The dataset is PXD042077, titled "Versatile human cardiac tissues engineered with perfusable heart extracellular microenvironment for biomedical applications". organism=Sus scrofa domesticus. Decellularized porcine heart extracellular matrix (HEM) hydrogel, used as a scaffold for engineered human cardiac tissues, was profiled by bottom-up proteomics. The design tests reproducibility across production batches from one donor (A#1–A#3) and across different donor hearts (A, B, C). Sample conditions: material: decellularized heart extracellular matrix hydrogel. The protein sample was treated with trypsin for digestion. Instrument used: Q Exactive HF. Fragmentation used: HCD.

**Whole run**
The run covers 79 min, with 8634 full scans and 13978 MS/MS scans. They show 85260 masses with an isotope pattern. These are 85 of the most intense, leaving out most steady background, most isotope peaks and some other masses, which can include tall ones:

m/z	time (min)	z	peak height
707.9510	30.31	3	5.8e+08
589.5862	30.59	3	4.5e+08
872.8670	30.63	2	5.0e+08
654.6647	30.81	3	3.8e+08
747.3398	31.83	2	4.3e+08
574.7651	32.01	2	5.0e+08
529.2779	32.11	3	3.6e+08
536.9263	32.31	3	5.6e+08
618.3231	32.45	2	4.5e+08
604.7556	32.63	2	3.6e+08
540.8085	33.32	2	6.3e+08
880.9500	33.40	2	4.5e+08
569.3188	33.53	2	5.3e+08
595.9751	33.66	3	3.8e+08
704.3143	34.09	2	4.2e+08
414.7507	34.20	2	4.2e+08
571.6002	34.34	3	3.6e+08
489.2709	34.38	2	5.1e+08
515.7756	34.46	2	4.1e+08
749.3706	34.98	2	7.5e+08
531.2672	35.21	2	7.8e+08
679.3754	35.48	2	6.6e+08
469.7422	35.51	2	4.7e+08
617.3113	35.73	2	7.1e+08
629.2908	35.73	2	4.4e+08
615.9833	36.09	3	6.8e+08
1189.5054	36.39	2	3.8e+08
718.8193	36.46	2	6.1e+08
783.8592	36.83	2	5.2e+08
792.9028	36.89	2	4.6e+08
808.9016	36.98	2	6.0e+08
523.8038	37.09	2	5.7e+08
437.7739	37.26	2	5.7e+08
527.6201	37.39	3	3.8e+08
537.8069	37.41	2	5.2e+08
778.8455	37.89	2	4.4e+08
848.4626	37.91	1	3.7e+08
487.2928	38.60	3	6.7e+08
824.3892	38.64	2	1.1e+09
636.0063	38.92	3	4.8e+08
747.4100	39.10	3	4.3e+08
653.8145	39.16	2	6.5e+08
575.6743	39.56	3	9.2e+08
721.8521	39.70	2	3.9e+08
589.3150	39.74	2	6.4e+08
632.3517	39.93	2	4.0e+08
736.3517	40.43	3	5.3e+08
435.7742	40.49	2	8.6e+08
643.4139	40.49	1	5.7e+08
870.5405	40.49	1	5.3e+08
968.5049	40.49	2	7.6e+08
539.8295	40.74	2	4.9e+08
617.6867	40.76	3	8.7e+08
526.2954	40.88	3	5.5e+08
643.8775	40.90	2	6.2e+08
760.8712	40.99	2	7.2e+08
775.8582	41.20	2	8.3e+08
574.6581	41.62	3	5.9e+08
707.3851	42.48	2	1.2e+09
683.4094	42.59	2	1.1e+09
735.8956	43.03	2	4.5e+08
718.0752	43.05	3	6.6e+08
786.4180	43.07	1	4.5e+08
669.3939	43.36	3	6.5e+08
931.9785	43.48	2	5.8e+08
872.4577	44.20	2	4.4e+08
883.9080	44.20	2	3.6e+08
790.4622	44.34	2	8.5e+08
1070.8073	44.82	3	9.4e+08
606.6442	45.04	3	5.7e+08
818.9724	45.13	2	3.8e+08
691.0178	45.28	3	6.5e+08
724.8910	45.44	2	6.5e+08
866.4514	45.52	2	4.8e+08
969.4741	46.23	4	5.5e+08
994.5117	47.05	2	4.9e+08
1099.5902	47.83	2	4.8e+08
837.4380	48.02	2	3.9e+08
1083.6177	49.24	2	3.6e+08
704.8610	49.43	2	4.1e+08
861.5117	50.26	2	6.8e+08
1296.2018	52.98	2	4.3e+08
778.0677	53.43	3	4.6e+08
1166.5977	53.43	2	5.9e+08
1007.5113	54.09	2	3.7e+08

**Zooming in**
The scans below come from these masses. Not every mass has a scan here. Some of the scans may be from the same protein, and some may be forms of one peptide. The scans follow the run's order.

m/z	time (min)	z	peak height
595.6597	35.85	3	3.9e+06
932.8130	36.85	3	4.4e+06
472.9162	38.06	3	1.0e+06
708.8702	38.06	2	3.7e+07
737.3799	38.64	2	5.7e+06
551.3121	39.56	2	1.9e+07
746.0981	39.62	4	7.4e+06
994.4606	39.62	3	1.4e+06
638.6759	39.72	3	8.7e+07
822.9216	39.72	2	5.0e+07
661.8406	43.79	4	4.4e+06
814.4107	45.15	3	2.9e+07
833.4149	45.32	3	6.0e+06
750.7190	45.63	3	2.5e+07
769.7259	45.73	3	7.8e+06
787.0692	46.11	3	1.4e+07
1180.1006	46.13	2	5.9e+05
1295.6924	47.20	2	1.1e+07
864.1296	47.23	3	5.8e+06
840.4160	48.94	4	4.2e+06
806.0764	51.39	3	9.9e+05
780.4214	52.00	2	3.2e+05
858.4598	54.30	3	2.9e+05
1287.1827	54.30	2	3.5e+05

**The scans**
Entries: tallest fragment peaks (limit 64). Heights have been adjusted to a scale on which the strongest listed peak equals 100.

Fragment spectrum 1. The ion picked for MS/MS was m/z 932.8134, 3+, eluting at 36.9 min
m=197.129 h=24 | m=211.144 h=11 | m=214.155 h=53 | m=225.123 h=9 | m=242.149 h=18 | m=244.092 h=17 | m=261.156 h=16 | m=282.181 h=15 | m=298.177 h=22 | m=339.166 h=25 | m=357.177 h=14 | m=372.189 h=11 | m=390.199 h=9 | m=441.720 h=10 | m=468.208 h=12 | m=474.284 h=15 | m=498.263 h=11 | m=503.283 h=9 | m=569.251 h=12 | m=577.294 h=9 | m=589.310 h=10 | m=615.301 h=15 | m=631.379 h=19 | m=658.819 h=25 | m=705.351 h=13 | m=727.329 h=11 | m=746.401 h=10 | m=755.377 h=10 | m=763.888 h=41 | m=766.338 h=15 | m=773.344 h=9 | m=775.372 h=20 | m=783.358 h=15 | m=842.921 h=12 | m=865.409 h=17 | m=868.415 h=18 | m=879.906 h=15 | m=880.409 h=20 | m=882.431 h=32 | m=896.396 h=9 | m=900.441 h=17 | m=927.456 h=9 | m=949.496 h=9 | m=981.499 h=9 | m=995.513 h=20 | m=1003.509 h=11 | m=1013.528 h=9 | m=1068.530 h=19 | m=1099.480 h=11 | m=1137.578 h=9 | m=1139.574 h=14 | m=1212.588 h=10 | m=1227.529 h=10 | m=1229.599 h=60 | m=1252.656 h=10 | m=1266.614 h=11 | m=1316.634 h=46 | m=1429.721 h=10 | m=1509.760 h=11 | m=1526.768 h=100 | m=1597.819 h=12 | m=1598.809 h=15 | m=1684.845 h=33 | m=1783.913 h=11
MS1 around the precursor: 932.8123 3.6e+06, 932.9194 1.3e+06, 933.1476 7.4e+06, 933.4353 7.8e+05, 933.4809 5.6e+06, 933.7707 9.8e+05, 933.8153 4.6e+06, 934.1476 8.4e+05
Fragment ions: 211.144 int. PI, 214.155 a2+, 225.123 b2-NH3+, 242.149 b2+, 244.092 int. NE, 261.156 y2+, 282.181 int. API, 298.177 int. PIS, 339.166 b3-NH3+, 357.177 int. LNE, 372.189 y3-H2O+, 390.199 y3+, 468.208 b4-NH3+, 503.283 y4+, 569.251 b5-NH3+, 615.301 y10++, 631.379 y5+, 658.819 y11++, 727.329 int. PEEQDK, 746.401 y6+, 755.377 y13-NH3++, 763.888 y13++, 783.358 b8-H2O+, 842.921 y15++, 882.431 b9-H2O+, 900.441 b9+, 995.513 b10-H2O+, 1003.509 y8+, 1013.528 b10+, 1212.588 y10-NH3+, 1229.599 y10+, 1252.656 b13-H2O+, 1316.634 y11+, 1429.721 y12+, 1509.760 y13-NH3+, 1526.768 y13+, 1597.819 y14+, 1598.809 y14+ 13C, 1684.845 y15+, 1783.913 y16+
Peptide call: QLNETGGTVLVSAPISPEEQDKIENK - 0.99
From: Dystrophin (DMD, Q5GN48)

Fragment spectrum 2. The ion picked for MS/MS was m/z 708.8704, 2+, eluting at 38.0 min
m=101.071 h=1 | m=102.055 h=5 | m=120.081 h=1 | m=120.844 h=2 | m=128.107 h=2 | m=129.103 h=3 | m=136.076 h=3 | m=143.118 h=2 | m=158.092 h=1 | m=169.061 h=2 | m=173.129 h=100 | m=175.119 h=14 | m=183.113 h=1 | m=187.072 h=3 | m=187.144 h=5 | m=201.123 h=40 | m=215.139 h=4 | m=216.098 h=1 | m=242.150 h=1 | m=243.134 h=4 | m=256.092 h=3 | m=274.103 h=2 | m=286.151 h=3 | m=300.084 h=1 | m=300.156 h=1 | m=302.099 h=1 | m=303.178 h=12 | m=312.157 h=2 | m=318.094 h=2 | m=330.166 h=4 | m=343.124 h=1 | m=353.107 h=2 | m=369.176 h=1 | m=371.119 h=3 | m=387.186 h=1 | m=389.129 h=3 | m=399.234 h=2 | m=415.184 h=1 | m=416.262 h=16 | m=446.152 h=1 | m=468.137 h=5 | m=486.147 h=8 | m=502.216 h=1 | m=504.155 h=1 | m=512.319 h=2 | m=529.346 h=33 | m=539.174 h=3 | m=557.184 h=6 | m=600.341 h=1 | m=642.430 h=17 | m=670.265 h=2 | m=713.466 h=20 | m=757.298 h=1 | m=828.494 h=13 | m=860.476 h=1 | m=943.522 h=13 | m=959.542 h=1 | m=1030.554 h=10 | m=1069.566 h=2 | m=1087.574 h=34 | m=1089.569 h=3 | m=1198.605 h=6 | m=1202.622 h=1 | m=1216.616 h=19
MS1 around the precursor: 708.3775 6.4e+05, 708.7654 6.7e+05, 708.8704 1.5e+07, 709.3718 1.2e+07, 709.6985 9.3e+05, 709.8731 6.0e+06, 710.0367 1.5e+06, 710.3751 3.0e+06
Fragment ions: 101.071 Imm-Q, 102.055 Imm-E, 158.092 y1-NH3+, 169.061 int. EG-H2O, 173.129 a2+, 175.119 y1+, 183.113 b2-H2O+, 187.072 int. EG, 201.123 b2+, 215.139 int. LE-CO, 242.150 int. LQ, 243.134 int. LE, 256.092 int. EGS-H2O, 274.103 int. EGS, 286.151 y2-NH3+, 300.084 int. SDD-H2O, 300.156 int. LEG, 302.099 int. DDA, 303.178 y2+, 312.157 b3-H2O+, 318.094 int. SDD, 330.166 b3+, 369.176 b4-H2O+, 387.186 b4+, 389.129 int. EGSD, 399.234 y3-NH3+, 415.184 int. DDAI, 416.262 y3+, 512.319 y4-NH3+, 529.346 y4+, 642.430 y5+, 713.466 y6+, 757.298 b8-H2O+, 828.494 y7+, 943.522 y8+, 1030.554 y9+, 1069.566 y10-H2O+, 1087.574 y10+, 1198.605 y11-H2O+, 1216.616 y11+
Peptide call: SLEGSDDAILLQR - 0.99
From: Dystrophin (DMD, Q5GN48)

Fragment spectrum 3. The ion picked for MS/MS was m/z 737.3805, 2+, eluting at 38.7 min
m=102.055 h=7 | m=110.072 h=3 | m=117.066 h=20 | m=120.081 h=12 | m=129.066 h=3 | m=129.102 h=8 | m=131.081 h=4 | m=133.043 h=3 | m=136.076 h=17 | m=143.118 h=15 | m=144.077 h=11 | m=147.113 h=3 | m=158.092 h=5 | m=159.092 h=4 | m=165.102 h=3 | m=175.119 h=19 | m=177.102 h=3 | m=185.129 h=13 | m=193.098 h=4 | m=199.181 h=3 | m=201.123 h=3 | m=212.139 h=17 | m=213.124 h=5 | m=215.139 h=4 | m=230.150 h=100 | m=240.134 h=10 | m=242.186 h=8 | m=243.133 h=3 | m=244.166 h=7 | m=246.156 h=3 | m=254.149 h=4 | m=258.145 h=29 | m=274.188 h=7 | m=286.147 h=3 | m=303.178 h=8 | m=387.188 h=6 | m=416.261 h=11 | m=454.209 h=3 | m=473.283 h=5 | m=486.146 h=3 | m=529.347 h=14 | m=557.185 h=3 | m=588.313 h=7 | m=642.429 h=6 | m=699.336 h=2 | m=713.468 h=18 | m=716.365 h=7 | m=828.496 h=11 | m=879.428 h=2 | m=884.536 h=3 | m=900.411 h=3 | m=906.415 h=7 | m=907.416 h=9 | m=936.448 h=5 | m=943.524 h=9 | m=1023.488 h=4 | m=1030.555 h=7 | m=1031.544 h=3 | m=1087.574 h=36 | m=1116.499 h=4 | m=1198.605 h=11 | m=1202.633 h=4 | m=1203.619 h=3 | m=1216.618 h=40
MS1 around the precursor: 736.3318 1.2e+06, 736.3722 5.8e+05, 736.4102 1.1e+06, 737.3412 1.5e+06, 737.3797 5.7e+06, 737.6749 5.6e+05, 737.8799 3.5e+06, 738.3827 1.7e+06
Compared with scan 2, this peptide measures about 57.02 Da heavier. Shared peaks include scan 2's y4+, y5+, y6+, y7+, y8+, y9+, y10+ and y11+. Moved by the same mass: that scan's b2+ to 258.145, b3+ to 387.188.
Fragment ions: 102.055 Imm-E, 117.066 a1+, 158.092 y1-NH3+, 175.119 y1+, 185.129 int. AI, 215.139 int. LE-CO, 230.150 a2+, 240.134 b2-H2O+, 243.133 int. LE, 258.145 b2+, 303.178 y2+, 387.188 b3+, 416.261 y3+, 529.347 y4+, 642.429 y5+, 713.468 y6+, 828.496 y7+, 943.524 y8+, 1030.555 y9+, 1087.574 y10+, 1198.605 y11-H2O+, 1216.618 y11+
Peptide call: (cam)-SLEGSDDAILLQR - 0.65 or none of these - 0.35
From: Dystrophin (DMD, Q5GN48), if the peptide is right

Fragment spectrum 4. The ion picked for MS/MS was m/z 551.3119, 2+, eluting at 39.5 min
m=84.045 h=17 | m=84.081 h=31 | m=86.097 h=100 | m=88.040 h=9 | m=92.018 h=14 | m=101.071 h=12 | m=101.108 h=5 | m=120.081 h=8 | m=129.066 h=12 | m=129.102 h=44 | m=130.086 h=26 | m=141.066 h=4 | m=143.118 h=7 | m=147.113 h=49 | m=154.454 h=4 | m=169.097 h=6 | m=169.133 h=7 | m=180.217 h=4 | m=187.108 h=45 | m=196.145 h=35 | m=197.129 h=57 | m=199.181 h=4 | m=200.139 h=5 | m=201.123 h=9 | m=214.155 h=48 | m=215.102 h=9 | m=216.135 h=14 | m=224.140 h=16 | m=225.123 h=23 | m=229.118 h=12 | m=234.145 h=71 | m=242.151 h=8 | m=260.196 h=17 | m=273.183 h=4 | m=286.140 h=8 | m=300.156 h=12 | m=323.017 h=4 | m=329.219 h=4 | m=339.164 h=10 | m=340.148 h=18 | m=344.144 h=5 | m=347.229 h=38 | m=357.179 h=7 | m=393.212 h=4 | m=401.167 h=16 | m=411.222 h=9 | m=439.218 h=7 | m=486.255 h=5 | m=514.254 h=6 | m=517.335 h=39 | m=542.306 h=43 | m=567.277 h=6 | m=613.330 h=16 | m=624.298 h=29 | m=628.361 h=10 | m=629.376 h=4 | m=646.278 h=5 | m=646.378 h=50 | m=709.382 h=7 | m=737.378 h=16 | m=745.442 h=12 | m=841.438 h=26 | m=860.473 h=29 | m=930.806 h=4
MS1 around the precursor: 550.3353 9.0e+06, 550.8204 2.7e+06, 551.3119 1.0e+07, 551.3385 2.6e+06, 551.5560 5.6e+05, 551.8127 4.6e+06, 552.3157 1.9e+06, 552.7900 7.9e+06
Fragment ions: 84.045 Imm-E-H2O, 84.081 Imm-K-NH3, 86.097 Imm-L/I, 88.040 Imm-D, 101.071 a1+, 101.108 Imm-K, 129.102 y1-H2O+, 130.086 y1-NH3+, 147.113 y1+, 187.108 int. DV-CO, 201.123 int. LS, 214.155 a2+, 215.102 int. DV, 216.135 y2-H2O+, 224.140 b2-H2O+, 225.123 b2-NH3+, 229.118 int. LD, 234.145 y2+, 242.151 b2+, 286.140 int. VEG, 300.156 int. EGI, 329.219 y3-H2O+, 339.164 b3-H2O+, 340.148 b3-NH3+, 344.144 int. DVE, 347.229 y3+, 357.179 b3+, 401.167 int. DVEG, 439.218 b4-NH3+, 517.335 y5+, 542.306 precursor-H2O++, 567.277 b5-H2O+, 624.298 b6-H2O+, 628.361 y6-H2O+, 646.378 y6+, 737.378 b7-H2O+, 745.442 y7+, 860.473 y8+
Peptide call: QLDVEGILSK - 0.99
From: Dystrophin (DMD, Q5GN48)

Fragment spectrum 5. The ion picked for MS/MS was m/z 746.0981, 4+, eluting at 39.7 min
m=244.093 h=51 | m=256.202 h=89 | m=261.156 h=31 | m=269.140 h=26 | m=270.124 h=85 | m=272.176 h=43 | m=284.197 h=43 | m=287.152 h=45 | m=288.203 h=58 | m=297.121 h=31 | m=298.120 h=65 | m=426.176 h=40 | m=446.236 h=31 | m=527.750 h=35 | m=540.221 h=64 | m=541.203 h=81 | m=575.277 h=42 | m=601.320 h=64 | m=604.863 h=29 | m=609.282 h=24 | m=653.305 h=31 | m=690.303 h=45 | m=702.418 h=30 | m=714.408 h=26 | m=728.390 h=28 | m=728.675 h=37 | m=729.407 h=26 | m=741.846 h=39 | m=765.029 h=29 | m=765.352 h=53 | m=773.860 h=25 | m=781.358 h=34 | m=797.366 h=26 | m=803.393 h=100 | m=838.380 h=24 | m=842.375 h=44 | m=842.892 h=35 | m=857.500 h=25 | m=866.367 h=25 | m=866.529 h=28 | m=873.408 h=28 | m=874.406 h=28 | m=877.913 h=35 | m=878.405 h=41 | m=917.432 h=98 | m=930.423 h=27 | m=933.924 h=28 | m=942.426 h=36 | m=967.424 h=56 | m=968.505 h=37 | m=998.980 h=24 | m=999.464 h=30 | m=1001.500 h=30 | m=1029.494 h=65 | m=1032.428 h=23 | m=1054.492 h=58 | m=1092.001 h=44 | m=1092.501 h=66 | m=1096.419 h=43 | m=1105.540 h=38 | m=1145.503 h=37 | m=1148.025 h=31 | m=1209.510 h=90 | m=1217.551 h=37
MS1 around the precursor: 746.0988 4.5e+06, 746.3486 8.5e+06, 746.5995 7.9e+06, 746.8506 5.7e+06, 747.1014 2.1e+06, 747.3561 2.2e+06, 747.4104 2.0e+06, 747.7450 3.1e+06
Fragment ions: 244.093 int. QD, 287.152 a2+, 298.120 b2-NH3+, 426.176 b3-NH3+, 446.236 y4+, 527.750 y9++, 540.221 b4-H2O+, 541.203 b4-NH3+, 575.277 y5+, 609.282 y10++, 653.305 b5-H2O+, 690.303 y6+, 741.846 precursor-NH3++++, 765.352 y13-NH3++, 773.860 y13++, 781.358 b6-H2O+, 803.393 y7+, 838.380 b7-H2O+, 874.406 b15-NH3++, 877.913 y15++, 917.432 y8+, 933.924 y16-NH3++, 942.426 y16++, 967.424 b8-H2O+, 998.980 y17++, 1054.492 y9+, 1092.001 y19++, 1092.501 y19++ 13C, 1217.551 y10+
Peptide call: QWQDLQGEIEAHTDIYHNLDENGQK - 0.99
From: Dystrophin (DMD, Q5GN48)

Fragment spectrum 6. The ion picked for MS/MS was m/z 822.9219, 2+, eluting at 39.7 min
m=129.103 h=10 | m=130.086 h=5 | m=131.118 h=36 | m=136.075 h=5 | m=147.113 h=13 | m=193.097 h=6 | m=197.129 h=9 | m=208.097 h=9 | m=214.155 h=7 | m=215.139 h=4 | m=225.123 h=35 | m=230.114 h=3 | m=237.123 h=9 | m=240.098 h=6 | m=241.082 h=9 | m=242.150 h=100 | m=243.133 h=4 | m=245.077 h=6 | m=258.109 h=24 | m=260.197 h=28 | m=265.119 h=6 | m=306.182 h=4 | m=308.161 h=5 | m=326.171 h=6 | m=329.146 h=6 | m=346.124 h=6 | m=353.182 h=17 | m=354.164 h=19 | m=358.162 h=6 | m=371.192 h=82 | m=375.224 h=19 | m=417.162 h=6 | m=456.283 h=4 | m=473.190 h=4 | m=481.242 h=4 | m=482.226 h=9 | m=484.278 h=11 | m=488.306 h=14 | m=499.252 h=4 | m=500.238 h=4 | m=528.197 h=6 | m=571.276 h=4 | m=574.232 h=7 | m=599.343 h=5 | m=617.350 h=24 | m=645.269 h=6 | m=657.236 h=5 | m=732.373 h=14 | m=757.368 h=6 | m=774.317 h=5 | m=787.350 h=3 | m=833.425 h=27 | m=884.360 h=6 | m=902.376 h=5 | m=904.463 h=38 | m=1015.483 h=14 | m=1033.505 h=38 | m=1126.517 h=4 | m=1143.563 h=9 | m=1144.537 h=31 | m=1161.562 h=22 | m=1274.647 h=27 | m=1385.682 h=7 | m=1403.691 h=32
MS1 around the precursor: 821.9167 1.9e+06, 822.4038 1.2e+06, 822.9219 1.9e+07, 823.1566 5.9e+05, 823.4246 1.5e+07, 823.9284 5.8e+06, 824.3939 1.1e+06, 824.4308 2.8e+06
Fragment ions: 129.103 y1-H2O+, 130.086 y1-NH3+, 147.113 y1+, 214.155 a2+, 215.139 int. EL-CO, 225.123 b2-NH3+, 230.114 int. QE-CO, 240.098 int. QE-H2O, 242.150 b2+, 243.133 int. EL, 245.077 int. DE, 258.109 int. QE, 260.197 y2+, 329.146 int. QEA, 346.124 int. TDE, 353.182 b3-H2O+, 354.164 b3-NH3+, 358.162 int. DEL, 371.192 b3+, 375.224 y3+, 417.162 int. EATD, 456.283 a4+, 473.190 int. DELD, 484.278 b4+, 488.306 y4+, 499.252 int. QELQ, 500.238 int. ELQE, 599.343 y5-H2O+, 617.350 y5+, 732.373 y6+, 757.368 y13-H2O++, 833.425 y7+, 904.463 y8+, 1033.505 y9+, 1143.563 y10-H2O+, 1144.537 y10-NH3+, 1161.562 y10+, 1274.647 y11+, 1385.682 y12-H2O+, 1403.691 y12+
Peptide call: LQELQEATDELDLK - 0.99
From: Dystrophin (DMD, Q5GN48)

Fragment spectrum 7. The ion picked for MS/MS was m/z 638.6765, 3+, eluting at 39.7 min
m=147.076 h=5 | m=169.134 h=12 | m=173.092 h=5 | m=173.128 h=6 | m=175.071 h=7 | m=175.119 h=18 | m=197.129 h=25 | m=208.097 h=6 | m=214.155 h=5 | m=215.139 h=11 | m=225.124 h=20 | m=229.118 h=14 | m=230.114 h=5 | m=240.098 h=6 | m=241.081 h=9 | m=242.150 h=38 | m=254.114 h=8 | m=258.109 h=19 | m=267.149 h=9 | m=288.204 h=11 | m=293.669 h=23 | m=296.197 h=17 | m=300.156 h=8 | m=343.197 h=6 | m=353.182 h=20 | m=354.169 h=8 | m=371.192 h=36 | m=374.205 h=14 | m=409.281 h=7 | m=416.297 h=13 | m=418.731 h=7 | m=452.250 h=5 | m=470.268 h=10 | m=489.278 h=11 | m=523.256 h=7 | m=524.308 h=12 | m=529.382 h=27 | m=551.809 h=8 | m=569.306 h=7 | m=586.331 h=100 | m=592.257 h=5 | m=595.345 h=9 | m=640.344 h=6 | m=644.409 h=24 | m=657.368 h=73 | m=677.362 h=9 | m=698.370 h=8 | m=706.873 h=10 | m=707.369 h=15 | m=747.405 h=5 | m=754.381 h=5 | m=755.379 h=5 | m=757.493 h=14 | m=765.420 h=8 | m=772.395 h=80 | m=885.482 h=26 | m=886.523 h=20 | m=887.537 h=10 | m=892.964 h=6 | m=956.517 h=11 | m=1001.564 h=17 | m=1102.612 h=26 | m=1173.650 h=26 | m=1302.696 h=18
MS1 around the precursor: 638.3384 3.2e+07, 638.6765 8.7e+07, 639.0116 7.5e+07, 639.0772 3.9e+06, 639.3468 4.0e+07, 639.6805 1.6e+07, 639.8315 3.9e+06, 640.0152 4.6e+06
Relative to scan 6, the neutral mass is about 269.18 Da heavier. Recurring here: that scan's b2+ and b3+. Shifted by that mass: that scan's y1+ to 416.297 (y3+ here), y2+ to 529.382 (y4+ here), y3+ to 644.409 (y5+ here), y4+ to 757.493 (y6+ here), y6+ to 1001.564 (y8+ here).
Fragment ions: 175.119 y1+, 214.155 a2+, 225.124 b2-NH3+, 242.150 b2+, 288.204 y2+, 343.197 a3+, 353.182 b3-H2O+, 354.169 b3-NH3+, 371.192 b3+, 416.297 y3+, 529.382 y4+, 551.809 y9++, 644.409 y5+, 706.873 y12-H2O++, 707.369 y12-NH3++, 757.493 y6+, 1001.564 y8+, 1102.612 y9+, 1173.650 y10+, 1302.696 y11+
Peptide call: LQELQEATDELDLKLR - 0.99
From: Dystrophin (DMD, Q5GN48)

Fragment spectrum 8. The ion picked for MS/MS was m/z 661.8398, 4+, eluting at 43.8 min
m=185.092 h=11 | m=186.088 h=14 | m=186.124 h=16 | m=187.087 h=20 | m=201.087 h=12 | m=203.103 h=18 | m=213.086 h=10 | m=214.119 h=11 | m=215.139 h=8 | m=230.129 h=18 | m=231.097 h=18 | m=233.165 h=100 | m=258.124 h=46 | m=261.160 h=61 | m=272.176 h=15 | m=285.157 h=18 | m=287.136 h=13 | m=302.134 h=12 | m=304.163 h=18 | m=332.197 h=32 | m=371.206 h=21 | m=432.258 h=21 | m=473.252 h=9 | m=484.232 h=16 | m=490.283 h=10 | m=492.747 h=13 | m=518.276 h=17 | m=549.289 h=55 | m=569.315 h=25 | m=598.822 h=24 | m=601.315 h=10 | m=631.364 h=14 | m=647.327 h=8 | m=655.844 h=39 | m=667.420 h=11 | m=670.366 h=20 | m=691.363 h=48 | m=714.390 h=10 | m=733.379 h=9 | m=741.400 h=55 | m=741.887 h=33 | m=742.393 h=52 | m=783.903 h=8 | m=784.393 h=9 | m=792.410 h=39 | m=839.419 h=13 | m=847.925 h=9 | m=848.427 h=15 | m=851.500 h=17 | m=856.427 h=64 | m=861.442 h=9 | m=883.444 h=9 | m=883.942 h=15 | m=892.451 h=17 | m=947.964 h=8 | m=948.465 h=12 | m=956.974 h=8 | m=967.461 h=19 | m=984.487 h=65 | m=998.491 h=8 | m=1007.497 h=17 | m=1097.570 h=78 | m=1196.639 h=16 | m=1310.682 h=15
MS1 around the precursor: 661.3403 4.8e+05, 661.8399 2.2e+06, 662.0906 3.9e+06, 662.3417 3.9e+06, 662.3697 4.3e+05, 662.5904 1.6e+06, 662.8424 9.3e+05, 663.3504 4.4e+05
Fragment ions: 185.092 int. TT-H2O, 186.088 int. AN, 186.124 int. NV-CO, 201.087 int. EA, 203.103 int. TT, 213.086 int. TE-H2O, 214.119 int. NV, 215.139 int. LT, 230.129 int. AW-CO, 231.097 int. TE, 233.165 a2+, 258.124 int. AW, 261.160 b2+, 285.157 int. ANV, 287.136 y2-NH3+, 302.134 int. TEA, 304.163 y2+, 332.197 b3+, 371.206 y6++, 432.258 y3+, 484.232 y8-NH3++, 490.283 a4+, 492.747 y8++, 518.276 b4+, 549.289 y9++, 569.315 y4+, 598.822 y10++, 631.364 b5+, 647.327 y11-NH3++, 655.844 y11++, 670.366 y5+, 691.363 y12++, 714.390 b6-H2O+, 733.379 y13-NH3++, 741.400 y6+, 741.887 y13++, 742.393 y13++ 13C, 783.903 y14-NH3++, 792.410 y14++, 847.925 y15-H2O++, 848.427 y15-H2O++ 13C, 856.427 y7+, 883.444 y16-H2O++, 883.942 y16-NH3++, 892.451 y16++, 947.964 y17-H2O++, 948.465 y17-NH3++, 956.974 y17++, 967.461 y8-NH3+, 984.487 y8+, 998.491 y18-H2O++, 1007.497 y18++, 1097.570 y9+, 1196.639 y10+, 1310.682 y11+
Peptide call: FLAWLTEAETTANVLQDATHKER - 0.99
From: Dystrophin (DMD, Q5GN48)

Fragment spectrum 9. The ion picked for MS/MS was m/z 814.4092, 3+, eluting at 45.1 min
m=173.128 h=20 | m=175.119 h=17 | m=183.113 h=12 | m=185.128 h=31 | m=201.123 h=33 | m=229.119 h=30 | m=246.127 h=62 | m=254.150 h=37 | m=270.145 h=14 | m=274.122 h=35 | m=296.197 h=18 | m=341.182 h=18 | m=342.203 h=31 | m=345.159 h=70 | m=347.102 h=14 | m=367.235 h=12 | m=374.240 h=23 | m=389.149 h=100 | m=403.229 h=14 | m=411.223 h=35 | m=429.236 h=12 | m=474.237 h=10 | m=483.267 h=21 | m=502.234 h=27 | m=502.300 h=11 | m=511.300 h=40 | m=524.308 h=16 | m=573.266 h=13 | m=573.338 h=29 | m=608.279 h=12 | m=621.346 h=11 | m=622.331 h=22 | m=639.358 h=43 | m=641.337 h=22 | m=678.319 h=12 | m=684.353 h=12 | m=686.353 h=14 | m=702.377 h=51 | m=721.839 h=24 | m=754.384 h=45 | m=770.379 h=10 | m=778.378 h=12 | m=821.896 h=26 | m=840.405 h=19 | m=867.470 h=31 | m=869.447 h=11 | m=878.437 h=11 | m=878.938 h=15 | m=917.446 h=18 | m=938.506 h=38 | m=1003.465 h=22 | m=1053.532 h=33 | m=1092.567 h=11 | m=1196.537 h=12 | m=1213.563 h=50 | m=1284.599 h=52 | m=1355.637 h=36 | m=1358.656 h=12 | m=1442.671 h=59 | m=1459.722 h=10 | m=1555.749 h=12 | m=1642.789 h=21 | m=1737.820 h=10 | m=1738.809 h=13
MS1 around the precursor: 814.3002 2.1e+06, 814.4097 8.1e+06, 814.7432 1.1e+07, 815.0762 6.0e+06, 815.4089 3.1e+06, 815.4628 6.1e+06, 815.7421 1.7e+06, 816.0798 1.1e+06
Fragment ions: 173.128 int. LS-CO, 183.113 int. LS-H2O, 185.128 b2+, 201.123 int. LS, 229.119 int. LD, 246.127 int. LC(cam)-CO, 274.122 int. LC(cam), 342.203 int. LDL, 345.159 b3+, 347.102 int. AC(cam)D, 374.240 y3+, 389.149 int. C(cam)LD, 429.236 int. DLLS, 502.234 int. LC(cam)LD, 511.300 y4+, 573.266 b5+, 622.331 y5-NH3+, 639.358 y5+, 678.319 y12++, 686.353 b6+, 721.839 y13++, 754.384 y6+, 778.378 y14++, 821.896 y15++, 867.470 y7+, 878.437 y16++, 878.938 y16++ 13C, 938.506 y8+, 1053.532 y9+, 1196.537 y10-NH3+, 1213.563 y10+, 1284.599 y11+, 1355.637 y12+, 1442.671 y13+, 1555.749 y14+, 1642.789 y15+
Peptide call: ALC(cam)LDLLSLSAAC(cam)DALDQHNLK - 0.99
From: Dystrophin (DMD, Q5GN48)

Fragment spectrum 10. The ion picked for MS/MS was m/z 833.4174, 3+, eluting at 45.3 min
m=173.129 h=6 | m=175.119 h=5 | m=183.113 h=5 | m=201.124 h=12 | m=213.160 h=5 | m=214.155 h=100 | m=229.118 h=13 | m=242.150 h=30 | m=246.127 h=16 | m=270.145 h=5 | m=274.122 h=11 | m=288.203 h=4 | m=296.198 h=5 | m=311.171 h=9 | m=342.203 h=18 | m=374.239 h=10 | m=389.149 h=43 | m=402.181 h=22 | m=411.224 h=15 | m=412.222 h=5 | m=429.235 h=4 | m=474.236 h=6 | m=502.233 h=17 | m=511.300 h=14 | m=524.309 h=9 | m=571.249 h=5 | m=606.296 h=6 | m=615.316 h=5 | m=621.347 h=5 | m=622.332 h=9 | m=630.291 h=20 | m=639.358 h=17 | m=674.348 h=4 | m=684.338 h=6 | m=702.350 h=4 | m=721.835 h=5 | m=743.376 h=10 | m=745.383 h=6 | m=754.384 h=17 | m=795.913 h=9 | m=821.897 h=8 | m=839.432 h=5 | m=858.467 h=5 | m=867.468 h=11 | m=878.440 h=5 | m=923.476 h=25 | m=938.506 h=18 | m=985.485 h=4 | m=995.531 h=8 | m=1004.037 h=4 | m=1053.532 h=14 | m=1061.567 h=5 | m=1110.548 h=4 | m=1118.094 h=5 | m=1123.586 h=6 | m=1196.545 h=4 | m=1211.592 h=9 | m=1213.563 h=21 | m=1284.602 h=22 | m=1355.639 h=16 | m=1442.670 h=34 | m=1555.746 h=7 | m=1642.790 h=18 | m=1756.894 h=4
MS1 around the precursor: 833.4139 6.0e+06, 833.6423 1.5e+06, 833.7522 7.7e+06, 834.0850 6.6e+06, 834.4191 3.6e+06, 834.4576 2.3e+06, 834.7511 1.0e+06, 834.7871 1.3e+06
Compared with scan 9, this peptide measures about 57.02 Da heavier. The peaks in common include scan 9's y11+, y12+, y13+, y13++, y14+, y15+, y15++ and y16++. Shifted by that mass: scan 9's b2+ to 242.150, b3+ to 402.181, b5+ to 630.291, b6+ to 743.376.
Fragment ions: 173.129 int. LS-CO, 183.113 int. LS-H2O, 201.124 int. LS, 214.155 a2+, 229.118 int. LD, 242.150 b2+, 246.127 int. LC(cam)-CO, 274.122 int. LC(cam), 342.203 int. LDL, 374.239 y3+, 389.149 int. C(cam)LD, 402.181 b3+, 429.235 int. DLLS, 502.233 int. LC(cam)LD, 511.300 y4+, 622.332 y5-NH3+, 630.291 b5+, 639.358 y5+, 721.835 y13++, 743.376 b6+, 754.384 y6+, 821.897 y15++, 867.468 y7+, 878.440 y16++, 938.506 y8+, 1053.532 y9+, 1196.545 y10-NH3+, 1213.563 y10+, 1284.602 y11+, 1355.639 y12+, 1442.670 y13+, 1555.746 y14+, 1642.790 y15+
Peptide call: (cam)-ALC(cam)LDLLSLSAAC(cam)DALDQHNLK - 0.70 or none of these - 0.30
From: Dystrophin (DMD, Q5GN48), if the peptide is right

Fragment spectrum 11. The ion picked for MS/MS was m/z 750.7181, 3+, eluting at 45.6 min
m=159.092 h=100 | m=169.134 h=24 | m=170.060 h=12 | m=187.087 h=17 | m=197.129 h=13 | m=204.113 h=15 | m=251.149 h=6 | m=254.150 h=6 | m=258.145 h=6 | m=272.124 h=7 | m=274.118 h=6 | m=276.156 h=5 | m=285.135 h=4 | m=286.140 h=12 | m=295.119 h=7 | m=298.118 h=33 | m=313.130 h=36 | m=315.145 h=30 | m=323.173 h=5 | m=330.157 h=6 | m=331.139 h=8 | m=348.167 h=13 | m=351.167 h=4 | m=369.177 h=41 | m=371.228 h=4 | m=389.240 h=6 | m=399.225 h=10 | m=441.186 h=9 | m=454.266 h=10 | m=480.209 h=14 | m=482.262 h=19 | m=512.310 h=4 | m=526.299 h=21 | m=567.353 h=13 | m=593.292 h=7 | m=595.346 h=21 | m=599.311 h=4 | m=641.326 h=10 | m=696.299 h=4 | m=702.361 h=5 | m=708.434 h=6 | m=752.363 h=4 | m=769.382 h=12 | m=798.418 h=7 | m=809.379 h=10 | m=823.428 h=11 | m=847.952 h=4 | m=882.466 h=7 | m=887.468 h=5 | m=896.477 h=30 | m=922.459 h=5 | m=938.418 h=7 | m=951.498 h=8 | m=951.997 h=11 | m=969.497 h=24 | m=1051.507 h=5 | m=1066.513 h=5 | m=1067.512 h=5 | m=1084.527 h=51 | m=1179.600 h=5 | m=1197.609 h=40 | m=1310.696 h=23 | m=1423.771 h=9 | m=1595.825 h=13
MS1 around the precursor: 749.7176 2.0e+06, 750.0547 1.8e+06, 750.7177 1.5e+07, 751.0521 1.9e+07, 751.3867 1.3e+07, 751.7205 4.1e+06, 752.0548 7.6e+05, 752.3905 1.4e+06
Fragment ions: 159.092 Imm-W, 169.134 int. PV-CO, 197.129 int. PV, 251.149 int. HL, 254.150 int. PVG, 258.145 y2-H2O+, 272.124 int. VGD, 274.118 int. SW, 276.156 y2+, 286.140 int. GDL, 313.130 b3-H2O+, 315.145 int. WQ, 331.139 b3+, 369.177 int. PVGD, 371.228 y3-H2O+, 389.240 y3+, 399.225 int. GDLL, 441.186 b4-H2O+, 482.262 int. PVGDL, 526.299 y4+, 595.346 int. PVGDLL, 599.311 y10++, 641.326 y5+, 752.363 y6-NH3+, 769.382 y6+, 798.418 y14++, 847.952 y15++, 882.466 y7+, 887.468 y16-H2O++, 896.477 y16++, 951.498 y8-H2O+, 951.997 y17-NH3++, 969.497 y8+, 1066.513 y9-H2O+, 1067.512 y9-H2O+ 13C, 1084.527 y9+, 1179.600 y10-H2O+, 1197.609 y10+, 1310.696 y11+, 1423.771 y12+, 1595.825 y14+
Peptide call: GSWQPVGDLLIDSLQDHLEK - 0.99
From: Dystrophin (DMD, Q5GN48)

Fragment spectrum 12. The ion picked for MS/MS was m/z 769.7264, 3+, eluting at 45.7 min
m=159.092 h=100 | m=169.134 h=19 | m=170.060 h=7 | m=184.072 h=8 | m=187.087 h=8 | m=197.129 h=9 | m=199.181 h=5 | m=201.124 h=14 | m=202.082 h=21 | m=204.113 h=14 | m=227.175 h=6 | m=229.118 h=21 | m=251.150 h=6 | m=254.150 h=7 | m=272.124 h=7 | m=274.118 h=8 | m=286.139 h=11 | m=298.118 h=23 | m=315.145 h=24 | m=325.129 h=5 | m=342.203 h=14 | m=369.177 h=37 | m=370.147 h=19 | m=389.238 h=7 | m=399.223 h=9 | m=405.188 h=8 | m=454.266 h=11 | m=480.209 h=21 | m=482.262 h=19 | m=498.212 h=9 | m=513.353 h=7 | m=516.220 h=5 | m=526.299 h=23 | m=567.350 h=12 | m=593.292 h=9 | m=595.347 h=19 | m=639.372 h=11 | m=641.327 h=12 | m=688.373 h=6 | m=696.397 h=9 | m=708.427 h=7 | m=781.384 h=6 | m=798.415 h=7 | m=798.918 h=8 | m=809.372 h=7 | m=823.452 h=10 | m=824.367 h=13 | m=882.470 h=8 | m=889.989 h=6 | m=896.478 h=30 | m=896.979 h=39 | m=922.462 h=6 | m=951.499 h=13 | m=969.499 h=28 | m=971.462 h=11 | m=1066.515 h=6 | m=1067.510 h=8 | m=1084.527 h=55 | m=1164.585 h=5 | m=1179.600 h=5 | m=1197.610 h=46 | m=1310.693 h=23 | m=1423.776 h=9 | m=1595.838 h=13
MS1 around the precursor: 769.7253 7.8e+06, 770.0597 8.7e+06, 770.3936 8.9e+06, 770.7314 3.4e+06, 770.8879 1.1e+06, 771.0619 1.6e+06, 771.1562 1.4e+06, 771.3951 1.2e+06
Relative to scan 11, this peptide measures about 57.02 Da heavier. Recurring here: that scan's y8+, y9+, y10+, y11+, y12+, y14+, y14++ and y16++.
Fragment ions: 159.092 Imm-W, 169.134 int. PV-CO, 184.072 b2-H2O+, 197.129 int. PV, 199.181 int. LL-CO, 201.124 int. SL, 202.082 b2+, 227.175 int. LL, 229.118 int. DL, 251.150 int. HL, 254.150 int. PVG, 272.124 int. VGD, 274.118 int. SW, 286.139 int. GDL, 315.145 int. WQ, 342.203 int. DLL, 369.177 int. PVGD, 370.147 b3-H2O+, 389.238 y3+, 399.223 int. GDLL, 482.262 int. PVGDL, 498.212 b4-H2O+, 516.220 b4+, 526.299 y4+, 595.347 int. PVGDLL, 641.327 y5+, 798.415 y14++, 798.918 y14++ 13C, 882.470 y7+, 896.478 y16++, 896.979 y16++ 13C, 969.499 y8+, 1066.515 y9-H2O+, 1067.510 y9-NH3+, 1084.527 y9+, 1179.600 y10-H2O+, 1197.610 y10+, 1310.693 y11+, 1423.776 y12+, 1595.838 y14+
Peptide call: (cam)-GSWQPVGDLLIDSLQDHLEK - 0.60 or none of these - 0.40
From: Dystrophin (DMD, Q5GN48), if the peptide is right

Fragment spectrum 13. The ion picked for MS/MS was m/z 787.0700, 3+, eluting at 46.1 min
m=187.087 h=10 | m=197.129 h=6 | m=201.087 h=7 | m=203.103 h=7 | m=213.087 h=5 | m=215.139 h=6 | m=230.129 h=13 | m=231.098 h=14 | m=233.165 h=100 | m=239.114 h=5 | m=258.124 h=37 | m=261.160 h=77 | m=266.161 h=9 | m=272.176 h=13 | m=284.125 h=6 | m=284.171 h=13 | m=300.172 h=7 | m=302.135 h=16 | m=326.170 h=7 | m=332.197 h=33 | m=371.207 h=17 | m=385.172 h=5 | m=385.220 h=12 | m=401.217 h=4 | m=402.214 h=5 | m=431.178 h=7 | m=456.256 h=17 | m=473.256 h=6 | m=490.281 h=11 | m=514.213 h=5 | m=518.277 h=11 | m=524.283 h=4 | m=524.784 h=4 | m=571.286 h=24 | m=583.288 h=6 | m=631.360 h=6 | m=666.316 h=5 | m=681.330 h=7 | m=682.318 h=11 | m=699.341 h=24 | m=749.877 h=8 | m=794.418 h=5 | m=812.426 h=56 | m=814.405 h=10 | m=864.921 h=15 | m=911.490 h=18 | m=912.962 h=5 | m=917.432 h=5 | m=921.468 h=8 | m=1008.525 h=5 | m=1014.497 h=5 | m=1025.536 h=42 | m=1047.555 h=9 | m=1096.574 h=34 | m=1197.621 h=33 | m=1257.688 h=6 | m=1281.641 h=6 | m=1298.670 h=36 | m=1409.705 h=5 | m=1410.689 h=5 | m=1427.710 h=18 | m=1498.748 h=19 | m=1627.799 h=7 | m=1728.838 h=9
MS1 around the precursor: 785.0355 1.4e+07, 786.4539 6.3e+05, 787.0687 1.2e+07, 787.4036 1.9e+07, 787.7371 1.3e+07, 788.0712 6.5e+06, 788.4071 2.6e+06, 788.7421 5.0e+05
Compared with scan 8, this peptide measures about 285.14 Da lighter. Shared peaks include that scan's b2+, b3+, b4+ and b5+. Moved by the same mass: that scan's y4+ to 284.171 (y2+ here), y5+ to 385.220 (y3+ here), y6+ to 456.256 (y4+ here), y7+ to 571.286 (y5+ here), y8+ to 699.341 (y6+ here).
Fragment ions: 197.129 int. LT-H2O, 201.087 int. EA, 203.103 int. TT, 213.087 int. TE-H2O, 215.139 int. LT, 230.129 int. AW-CO, 231.098 int. TE, 233.165 a2+, 239.114 int. TH, 258.124 int. AW, 261.160 b2+, 266.161 y2-H2O+, 272.176 int. WL-CO, 284.125 int. TEA-H2O, 284.171 y2+, 300.172 int. WL, 302.135 int. TEA, 332.197 b3+, 371.207 int. LAW, 385.220 y3+, 401.217 int. WLT, 431.178 int. TEAE, 456.256 y4+, 490.281 a4+, 518.277 b4+, 571.286 y5+, 631.360 b5+, 681.330 y6-H2O+, 682.318 y6-NH3+, 699.341 y6+, 749.877 y14++, 794.418 y7-H2O+, 812.426 y7+, 814.405 y15++, 864.921 y16++, 911.490 y8+, 921.468 y17++, 1014.497 y18++, 1025.536 y9+, 1096.574 y10+, 1197.621 y11+, 1281.641 y12-NH3+, 1298.670 y12+, 1409.705 y13-H2O+, 1410.689 y13-NH3+, 1427.710 y13+, 1498.748 y14+, 1627.799 y15+, 1728.838 y16+
Peptide call: FLAWLTEAETTANVLQDATHK - 0.99
From: Dystrophin (DMD, Q5GN48)

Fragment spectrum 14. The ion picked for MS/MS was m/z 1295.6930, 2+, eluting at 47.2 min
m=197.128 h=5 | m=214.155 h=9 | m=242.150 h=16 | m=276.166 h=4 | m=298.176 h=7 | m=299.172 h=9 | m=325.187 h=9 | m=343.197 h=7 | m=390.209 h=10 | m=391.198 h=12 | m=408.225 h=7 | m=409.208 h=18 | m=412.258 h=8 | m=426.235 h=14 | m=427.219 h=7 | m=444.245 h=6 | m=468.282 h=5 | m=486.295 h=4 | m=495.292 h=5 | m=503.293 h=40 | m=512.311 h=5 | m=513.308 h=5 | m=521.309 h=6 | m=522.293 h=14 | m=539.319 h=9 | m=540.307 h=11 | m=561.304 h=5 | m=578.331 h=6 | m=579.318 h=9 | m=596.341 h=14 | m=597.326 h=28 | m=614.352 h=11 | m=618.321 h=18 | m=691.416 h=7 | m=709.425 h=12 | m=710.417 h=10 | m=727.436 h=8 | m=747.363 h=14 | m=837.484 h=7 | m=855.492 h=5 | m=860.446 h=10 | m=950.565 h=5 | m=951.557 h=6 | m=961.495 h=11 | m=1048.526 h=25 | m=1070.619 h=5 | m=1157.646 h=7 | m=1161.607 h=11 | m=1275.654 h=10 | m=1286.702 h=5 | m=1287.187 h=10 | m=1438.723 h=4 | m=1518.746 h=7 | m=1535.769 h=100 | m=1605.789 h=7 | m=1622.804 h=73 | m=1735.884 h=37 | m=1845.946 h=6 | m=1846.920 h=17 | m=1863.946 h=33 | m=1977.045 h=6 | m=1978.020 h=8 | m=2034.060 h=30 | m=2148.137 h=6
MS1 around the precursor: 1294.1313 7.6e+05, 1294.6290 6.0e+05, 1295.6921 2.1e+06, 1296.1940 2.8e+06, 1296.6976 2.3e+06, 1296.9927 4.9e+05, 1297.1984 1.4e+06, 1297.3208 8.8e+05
Fragment ions: 214.155 a2+, 242.150 b2+, 276.166 y2+, 298.176 int. LSP, 299.172 int. GIQ, 325.187 b3-H2O+, 343.197 b3+, 390.209 y3+, 391.198 int. YNL, 412.258 int. LGIQ, 426.235 b4-H2O+, 427.219 b4-NH3+, 444.245 b4+, 503.293 y4+, 539.319 b5-H2O+, 540.307 b5-NH3+, 596.341 b6-H2O+, 597.326 b6-NH3+, 614.352 b6+, 618.321 y5+, 709.425 b7-H2O+, 727.436 b7+, 747.363 y6+, 837.484 b8-H2O+, 855.492 b8+, 860.446 y7+, 950.565 b9-H2O+, 951.557 b9-NH3+, 961.495 y8+, 1048.526 y9+, 1161.607 y10+, 1275.654 y11+, 1287.187 precursor-NH3++, 1438.723 y12+, 1518.746 y13-NH3+, 1535.769 y13+, 1605.789 y14-NH3+, 1622.804 y14+, 1735.884 y15+, 1845.946 y16-H2O+, 1846.920 y16-NH3+, 1863.946 y16+, 1977.045 y17+, 2034.060 y18+
Peptide call: QLTTLGIQLSPYNLSTLEDLNTR - 0.99
From: Dystrophin (DMD, Q5GN48)

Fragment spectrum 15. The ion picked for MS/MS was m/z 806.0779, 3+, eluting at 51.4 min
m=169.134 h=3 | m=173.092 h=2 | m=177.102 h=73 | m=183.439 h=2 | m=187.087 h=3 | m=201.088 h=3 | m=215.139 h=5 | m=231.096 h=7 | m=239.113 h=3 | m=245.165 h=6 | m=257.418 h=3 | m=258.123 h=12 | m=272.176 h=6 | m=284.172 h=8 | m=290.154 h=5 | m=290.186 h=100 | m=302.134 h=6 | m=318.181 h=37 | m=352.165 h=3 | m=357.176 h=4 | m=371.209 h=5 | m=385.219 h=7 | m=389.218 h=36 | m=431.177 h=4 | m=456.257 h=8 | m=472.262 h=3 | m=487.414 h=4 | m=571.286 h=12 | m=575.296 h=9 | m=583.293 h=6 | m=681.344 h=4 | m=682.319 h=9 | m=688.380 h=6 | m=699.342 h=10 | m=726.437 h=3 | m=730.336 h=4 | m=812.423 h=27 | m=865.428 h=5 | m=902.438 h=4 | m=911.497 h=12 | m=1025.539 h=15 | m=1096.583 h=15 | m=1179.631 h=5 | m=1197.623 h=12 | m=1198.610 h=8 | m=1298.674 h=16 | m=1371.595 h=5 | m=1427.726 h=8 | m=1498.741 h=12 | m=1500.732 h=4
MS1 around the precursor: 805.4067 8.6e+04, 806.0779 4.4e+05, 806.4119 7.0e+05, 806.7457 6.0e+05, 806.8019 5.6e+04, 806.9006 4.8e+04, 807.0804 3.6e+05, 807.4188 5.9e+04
Relative to scan 13, the neutral mass is about 57.02 Da heavier. Recurring here: scan 13's y7+, y8+, y9+, y10+, y11+, y12+, y13+ and y14+. Moved by the same mass: that scan's b2+ to 318.181, b3+ to 389.218, b4+ to 575.296, b5+ to 688.380.
Fragment ions: 173.092 int. TA, 177.102 a1+, 201.088 int. EA, 215.139 int. LT, 231.096 int. TE, 239.113 int. TH, 258.123 int. AW, 284.172 y2+, 290.186 a2+, 302.134 int. TEA, 318.181 b2+, 357.176 int. LQD, 371.209 b3-H2O+, 385.219 y3+, 389.218 b3+, 431.177 int. TEAE, 456.257 y4+, 571.286 y5+, 575.296 b4+, 682.319 y6-NH3+, 688.380 b5+, 699.342 y6+, 812.423 y7+, 911.497 y8+, 1025.539 y9+, 1096.583 y10+, 1197.623 y11+, 1298.674 y12+, 1427.726 y13+, 1498.741 y14+
Peptide call: (cam)-FLAWLTEAETTANVLQDATHK - 0.75 or none of these - 0.25
From: Dystrophin (DMD, Q5GN48), if the peptide is right

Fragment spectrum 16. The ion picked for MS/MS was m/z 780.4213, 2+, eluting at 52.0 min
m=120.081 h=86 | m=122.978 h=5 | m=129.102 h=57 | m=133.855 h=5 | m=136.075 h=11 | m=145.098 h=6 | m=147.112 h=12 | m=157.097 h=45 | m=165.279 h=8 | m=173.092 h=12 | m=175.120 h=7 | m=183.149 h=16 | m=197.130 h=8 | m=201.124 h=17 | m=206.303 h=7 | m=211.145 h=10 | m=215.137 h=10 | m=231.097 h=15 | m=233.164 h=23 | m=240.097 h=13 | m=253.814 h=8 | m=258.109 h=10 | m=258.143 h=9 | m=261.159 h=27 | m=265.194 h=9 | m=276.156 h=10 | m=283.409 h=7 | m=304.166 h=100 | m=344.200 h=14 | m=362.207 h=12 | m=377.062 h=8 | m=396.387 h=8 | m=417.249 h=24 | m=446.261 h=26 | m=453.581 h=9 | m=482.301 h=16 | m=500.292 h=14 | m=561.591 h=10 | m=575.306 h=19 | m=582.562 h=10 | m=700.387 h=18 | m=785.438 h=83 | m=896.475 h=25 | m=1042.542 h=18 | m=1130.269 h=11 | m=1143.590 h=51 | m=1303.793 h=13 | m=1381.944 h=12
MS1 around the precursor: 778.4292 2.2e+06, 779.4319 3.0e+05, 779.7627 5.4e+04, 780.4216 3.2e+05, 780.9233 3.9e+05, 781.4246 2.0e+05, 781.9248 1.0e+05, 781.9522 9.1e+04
Fragment ions: 120.081 Imm-F, 129.102 a1+, 147.112 y1+, 157.097 b1+, 183.149 int. PL-CO, 197.130 int. LT-H2O, 211.145 int. PL, 215.137 int. LT, 231.097 int. TE, 233.164 int. FL-CO, 240.097 int. EQ-H2O, 258.109 int. EQ, 258.143 y2-H2O+, 261.159 int. FL, 276.156 y2+, 304.166 b2+, 344.200 int. FLT-H2O, 362.207 int. FLT, 417.249 b3+, 446.261 y4+, 500.292 b4-H2O+, 575.306 y5+, 785.438 y7+, 896.475 y8-NH3+, 1042.542 y9+, 1143.590 y10+
Peptide call: (carb)-IFLTEQPLEGLEK - 0.90
From: Dystrophin (DMD, Q5GN48)

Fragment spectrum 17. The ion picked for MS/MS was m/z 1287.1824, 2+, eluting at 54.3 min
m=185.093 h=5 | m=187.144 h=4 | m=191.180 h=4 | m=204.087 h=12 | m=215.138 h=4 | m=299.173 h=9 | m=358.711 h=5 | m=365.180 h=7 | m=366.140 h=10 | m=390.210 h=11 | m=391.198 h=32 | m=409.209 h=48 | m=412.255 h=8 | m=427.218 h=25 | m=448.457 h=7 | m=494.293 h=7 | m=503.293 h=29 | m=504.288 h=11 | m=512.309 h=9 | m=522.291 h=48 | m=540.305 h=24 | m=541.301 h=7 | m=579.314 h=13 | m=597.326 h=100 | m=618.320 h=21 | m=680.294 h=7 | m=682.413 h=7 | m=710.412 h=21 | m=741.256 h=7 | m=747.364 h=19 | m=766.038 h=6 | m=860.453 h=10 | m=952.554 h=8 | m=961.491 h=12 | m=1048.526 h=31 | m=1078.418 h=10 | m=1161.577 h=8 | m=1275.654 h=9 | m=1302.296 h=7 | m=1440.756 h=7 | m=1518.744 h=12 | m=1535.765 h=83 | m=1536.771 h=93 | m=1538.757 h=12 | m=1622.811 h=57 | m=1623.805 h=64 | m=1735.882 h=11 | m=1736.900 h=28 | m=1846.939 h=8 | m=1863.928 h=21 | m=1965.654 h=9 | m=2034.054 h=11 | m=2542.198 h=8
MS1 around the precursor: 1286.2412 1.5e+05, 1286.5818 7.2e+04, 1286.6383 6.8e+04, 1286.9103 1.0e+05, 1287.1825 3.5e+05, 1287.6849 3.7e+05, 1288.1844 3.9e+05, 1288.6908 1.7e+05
Against scan 14, the neutral mass is about 17.02 Da lighter. Shared peaks include that scan's y8+, y9+, y11+, y13+, y14+, y15+, y16+ and y18+. Shifted by that mass: scan 14's b4+ to 427.218, b6+ to 597.326, b7+ to 710.412.
Fragment ions: 185.093 int. SP, 187.144 int. LT-CO, 215.138 int. LT, 299.173 int. GIQ, 390.210 y3+, 391.198 int. YNL, 409.209 b4-H2O+, 412.255 int. LGIQ, 427.218 b4+, 503.293 y4+, 512.309 a5+, 522.291 b5-H2O+, 540.305 b5+, 579.314 b6-H2O+, 597.326 b6+, 618.320 y5+, 682.413 a7+, 710.412 b7+, 747.364 y6+, 860.453 y7+, 961.491 y8+, 1048.526 y9+, 1275.654 y11+, 1518.744 y13-NH3+, 1535.765 y13+, 1536.771 y13+ 13C, 1622.811 y14+, 1623.805 y14+ 13C, 1735.882 y15+, 1846.939 y16-NH3+, 1863.928 y16+, 2034.054 y18+
Peptide call: (pyro)-QLTTLGIQLSPYNLSTLEDLNTR - 0.99
From: Dystrophin (DMD, Q5GN48)

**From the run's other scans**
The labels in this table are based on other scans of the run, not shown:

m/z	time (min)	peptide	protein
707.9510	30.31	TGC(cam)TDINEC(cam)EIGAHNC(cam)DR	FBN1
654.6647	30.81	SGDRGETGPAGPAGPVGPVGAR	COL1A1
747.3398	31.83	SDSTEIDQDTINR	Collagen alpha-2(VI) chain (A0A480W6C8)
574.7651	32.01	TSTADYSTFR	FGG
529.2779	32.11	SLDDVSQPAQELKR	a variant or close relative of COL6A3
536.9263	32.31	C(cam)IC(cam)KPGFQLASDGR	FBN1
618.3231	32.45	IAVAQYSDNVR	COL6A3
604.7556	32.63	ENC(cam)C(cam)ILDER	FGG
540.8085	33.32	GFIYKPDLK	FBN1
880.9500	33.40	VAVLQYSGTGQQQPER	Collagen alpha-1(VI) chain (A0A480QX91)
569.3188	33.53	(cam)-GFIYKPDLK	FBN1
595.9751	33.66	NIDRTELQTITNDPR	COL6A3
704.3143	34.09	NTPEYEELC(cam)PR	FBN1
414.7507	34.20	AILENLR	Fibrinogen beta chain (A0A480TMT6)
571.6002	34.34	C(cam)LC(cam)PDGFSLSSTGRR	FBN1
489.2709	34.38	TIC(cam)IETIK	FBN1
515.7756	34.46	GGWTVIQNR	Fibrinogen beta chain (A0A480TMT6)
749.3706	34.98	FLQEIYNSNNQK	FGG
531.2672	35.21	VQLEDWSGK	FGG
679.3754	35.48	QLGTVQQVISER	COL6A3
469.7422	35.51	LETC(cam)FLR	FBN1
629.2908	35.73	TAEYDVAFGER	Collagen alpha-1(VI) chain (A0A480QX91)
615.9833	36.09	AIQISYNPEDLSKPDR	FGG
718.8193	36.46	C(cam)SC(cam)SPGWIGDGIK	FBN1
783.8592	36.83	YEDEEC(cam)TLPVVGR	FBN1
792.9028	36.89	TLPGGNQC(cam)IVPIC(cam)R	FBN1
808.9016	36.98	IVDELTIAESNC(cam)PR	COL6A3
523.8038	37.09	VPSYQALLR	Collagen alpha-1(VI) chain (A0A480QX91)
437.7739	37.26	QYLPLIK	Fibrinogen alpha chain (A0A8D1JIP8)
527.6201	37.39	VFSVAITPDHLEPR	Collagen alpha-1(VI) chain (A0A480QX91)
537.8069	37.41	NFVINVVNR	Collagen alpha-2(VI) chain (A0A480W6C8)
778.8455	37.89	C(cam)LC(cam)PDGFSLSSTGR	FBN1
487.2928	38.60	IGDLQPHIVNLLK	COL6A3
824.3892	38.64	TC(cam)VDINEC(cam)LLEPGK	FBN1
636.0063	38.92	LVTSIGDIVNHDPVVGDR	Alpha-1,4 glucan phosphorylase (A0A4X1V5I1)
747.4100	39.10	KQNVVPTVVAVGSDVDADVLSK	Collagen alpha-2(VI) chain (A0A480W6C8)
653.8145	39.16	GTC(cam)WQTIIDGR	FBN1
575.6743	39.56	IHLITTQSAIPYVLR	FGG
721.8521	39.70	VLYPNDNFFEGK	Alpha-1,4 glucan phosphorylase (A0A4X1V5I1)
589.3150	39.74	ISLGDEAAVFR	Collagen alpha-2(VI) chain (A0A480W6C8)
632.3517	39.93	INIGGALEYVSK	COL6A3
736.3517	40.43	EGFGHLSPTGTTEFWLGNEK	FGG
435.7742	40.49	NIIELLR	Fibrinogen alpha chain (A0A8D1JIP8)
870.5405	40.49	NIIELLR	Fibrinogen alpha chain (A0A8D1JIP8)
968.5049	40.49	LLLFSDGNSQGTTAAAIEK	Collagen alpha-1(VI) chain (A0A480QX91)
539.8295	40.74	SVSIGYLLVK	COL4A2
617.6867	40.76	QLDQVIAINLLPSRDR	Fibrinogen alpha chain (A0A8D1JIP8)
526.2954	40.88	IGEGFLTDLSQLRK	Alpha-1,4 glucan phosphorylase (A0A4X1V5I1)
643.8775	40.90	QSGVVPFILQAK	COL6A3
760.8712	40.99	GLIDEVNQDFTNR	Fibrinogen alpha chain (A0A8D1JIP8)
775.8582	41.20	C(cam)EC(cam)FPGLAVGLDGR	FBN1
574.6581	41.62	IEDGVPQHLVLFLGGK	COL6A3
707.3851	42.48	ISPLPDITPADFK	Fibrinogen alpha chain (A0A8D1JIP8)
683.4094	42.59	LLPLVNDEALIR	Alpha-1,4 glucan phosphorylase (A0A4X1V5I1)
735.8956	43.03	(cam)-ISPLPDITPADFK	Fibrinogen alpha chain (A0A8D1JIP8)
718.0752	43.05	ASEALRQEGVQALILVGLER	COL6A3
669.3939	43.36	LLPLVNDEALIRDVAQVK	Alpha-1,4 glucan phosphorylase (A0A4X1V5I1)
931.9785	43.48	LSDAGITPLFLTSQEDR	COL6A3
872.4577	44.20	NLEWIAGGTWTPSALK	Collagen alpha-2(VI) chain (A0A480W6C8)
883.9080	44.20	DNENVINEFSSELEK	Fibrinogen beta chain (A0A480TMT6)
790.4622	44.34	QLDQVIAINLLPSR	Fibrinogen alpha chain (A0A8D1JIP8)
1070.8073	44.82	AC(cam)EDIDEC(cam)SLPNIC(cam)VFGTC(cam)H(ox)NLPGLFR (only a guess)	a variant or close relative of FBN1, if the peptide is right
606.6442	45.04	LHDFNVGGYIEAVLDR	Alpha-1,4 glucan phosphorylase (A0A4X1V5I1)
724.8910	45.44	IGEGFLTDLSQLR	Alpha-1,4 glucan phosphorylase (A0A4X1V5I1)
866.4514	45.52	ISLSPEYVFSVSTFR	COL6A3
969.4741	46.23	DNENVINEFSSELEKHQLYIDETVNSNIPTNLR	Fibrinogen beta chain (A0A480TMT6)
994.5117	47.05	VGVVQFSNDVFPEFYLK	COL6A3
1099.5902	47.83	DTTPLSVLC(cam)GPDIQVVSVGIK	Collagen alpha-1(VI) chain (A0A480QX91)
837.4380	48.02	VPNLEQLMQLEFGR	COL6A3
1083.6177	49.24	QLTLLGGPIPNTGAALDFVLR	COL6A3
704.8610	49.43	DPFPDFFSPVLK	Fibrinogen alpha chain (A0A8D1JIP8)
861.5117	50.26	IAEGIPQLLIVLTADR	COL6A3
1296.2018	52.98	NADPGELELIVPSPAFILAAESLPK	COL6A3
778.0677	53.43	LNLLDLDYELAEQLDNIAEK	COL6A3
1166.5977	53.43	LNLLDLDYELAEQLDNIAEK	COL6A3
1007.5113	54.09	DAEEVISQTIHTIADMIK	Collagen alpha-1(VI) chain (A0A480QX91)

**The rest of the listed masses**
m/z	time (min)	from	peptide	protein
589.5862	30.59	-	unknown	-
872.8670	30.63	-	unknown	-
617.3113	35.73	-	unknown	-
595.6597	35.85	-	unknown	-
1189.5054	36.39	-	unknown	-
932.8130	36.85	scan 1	QLNETGGTVLVSAPISPEEQDKIENK	DMD
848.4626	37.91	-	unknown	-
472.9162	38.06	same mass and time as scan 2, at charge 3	SLEGSDDAILLQR	DMD
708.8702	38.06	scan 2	SLEGSDDAILLQR	DMD
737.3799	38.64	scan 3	(cam)-SLEGSDDAILLQR (uncertain)	DMD, if the peptide is right
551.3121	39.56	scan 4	QLDVEGILSK	DMD
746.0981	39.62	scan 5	QWQDLQGEIEAHTDIYHNLDENGQK	DMD
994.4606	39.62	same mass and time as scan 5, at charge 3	QWQDLQGEIEAHTDIYHNLDENGQK	DMD
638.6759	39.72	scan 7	LQELQEATDELDLKLR	DMD
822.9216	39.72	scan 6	LQELQEATDELDLK	DMD
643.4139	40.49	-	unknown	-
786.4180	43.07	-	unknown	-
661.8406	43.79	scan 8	FLAWLTEAETTANVLQDATHKER	DMD
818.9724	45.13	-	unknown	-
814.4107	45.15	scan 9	ALC(cam)LDLLSLSAAC(cam)DALDQHNLK	DMD
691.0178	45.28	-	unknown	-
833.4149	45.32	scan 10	(cam)-ALC(cam)LDLLSLSAAC(cam)DALDQHNLK (uncertain)	DMD, if the peptide is right
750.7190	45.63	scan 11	GSWQPVGDLLIDSLQDHLEK	DMD
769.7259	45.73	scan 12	(cam)-GSWQPVGDLLIDSLQDHLEK (uncertain)	DMD, if the peptide is right
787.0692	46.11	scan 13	FLAWLTEAETTANVLQDATHK	DMD
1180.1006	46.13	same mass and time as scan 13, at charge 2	FLAWLTEAETTANVLQDATHK	DMD
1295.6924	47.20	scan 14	QLTTLGIQLSPYNLSTLEDLNTR	DMD
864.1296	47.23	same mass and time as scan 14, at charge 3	QLTTLGIQLSPYNLSTLEDLNTR	DMD
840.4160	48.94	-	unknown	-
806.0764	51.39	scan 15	(cam)-FLAWLTEAETTANVLQDATHK (uncertain)	DMD, if the peptide is right
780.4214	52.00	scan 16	(carb)-IFLTEQPLEGLEK	DMD
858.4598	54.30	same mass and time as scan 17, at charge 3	(pyro)-QLTTLGIQLSPYNLSTLEDLNTR	DMD
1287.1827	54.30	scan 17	(pyro)-QLTTLGIQLSPYNLSTLEDLNTR	DMD

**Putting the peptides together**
- Scans 1, 2, 4, 5, 6, 7, 8, 9, 11, 13, 14, 16 and 17: 12 peptides of Dystrophin (DMD, Q5GN48). These scans cover residues 2265-2290, 2365-2374, 2690-2712, 2726-2750, 2754-2766, 2860-2872, 2925-2940, 2947-2966, 2990-3012 and 3107-3128 of its 3674 residues. Scans 3, 10, 12 and 15 may belong here too.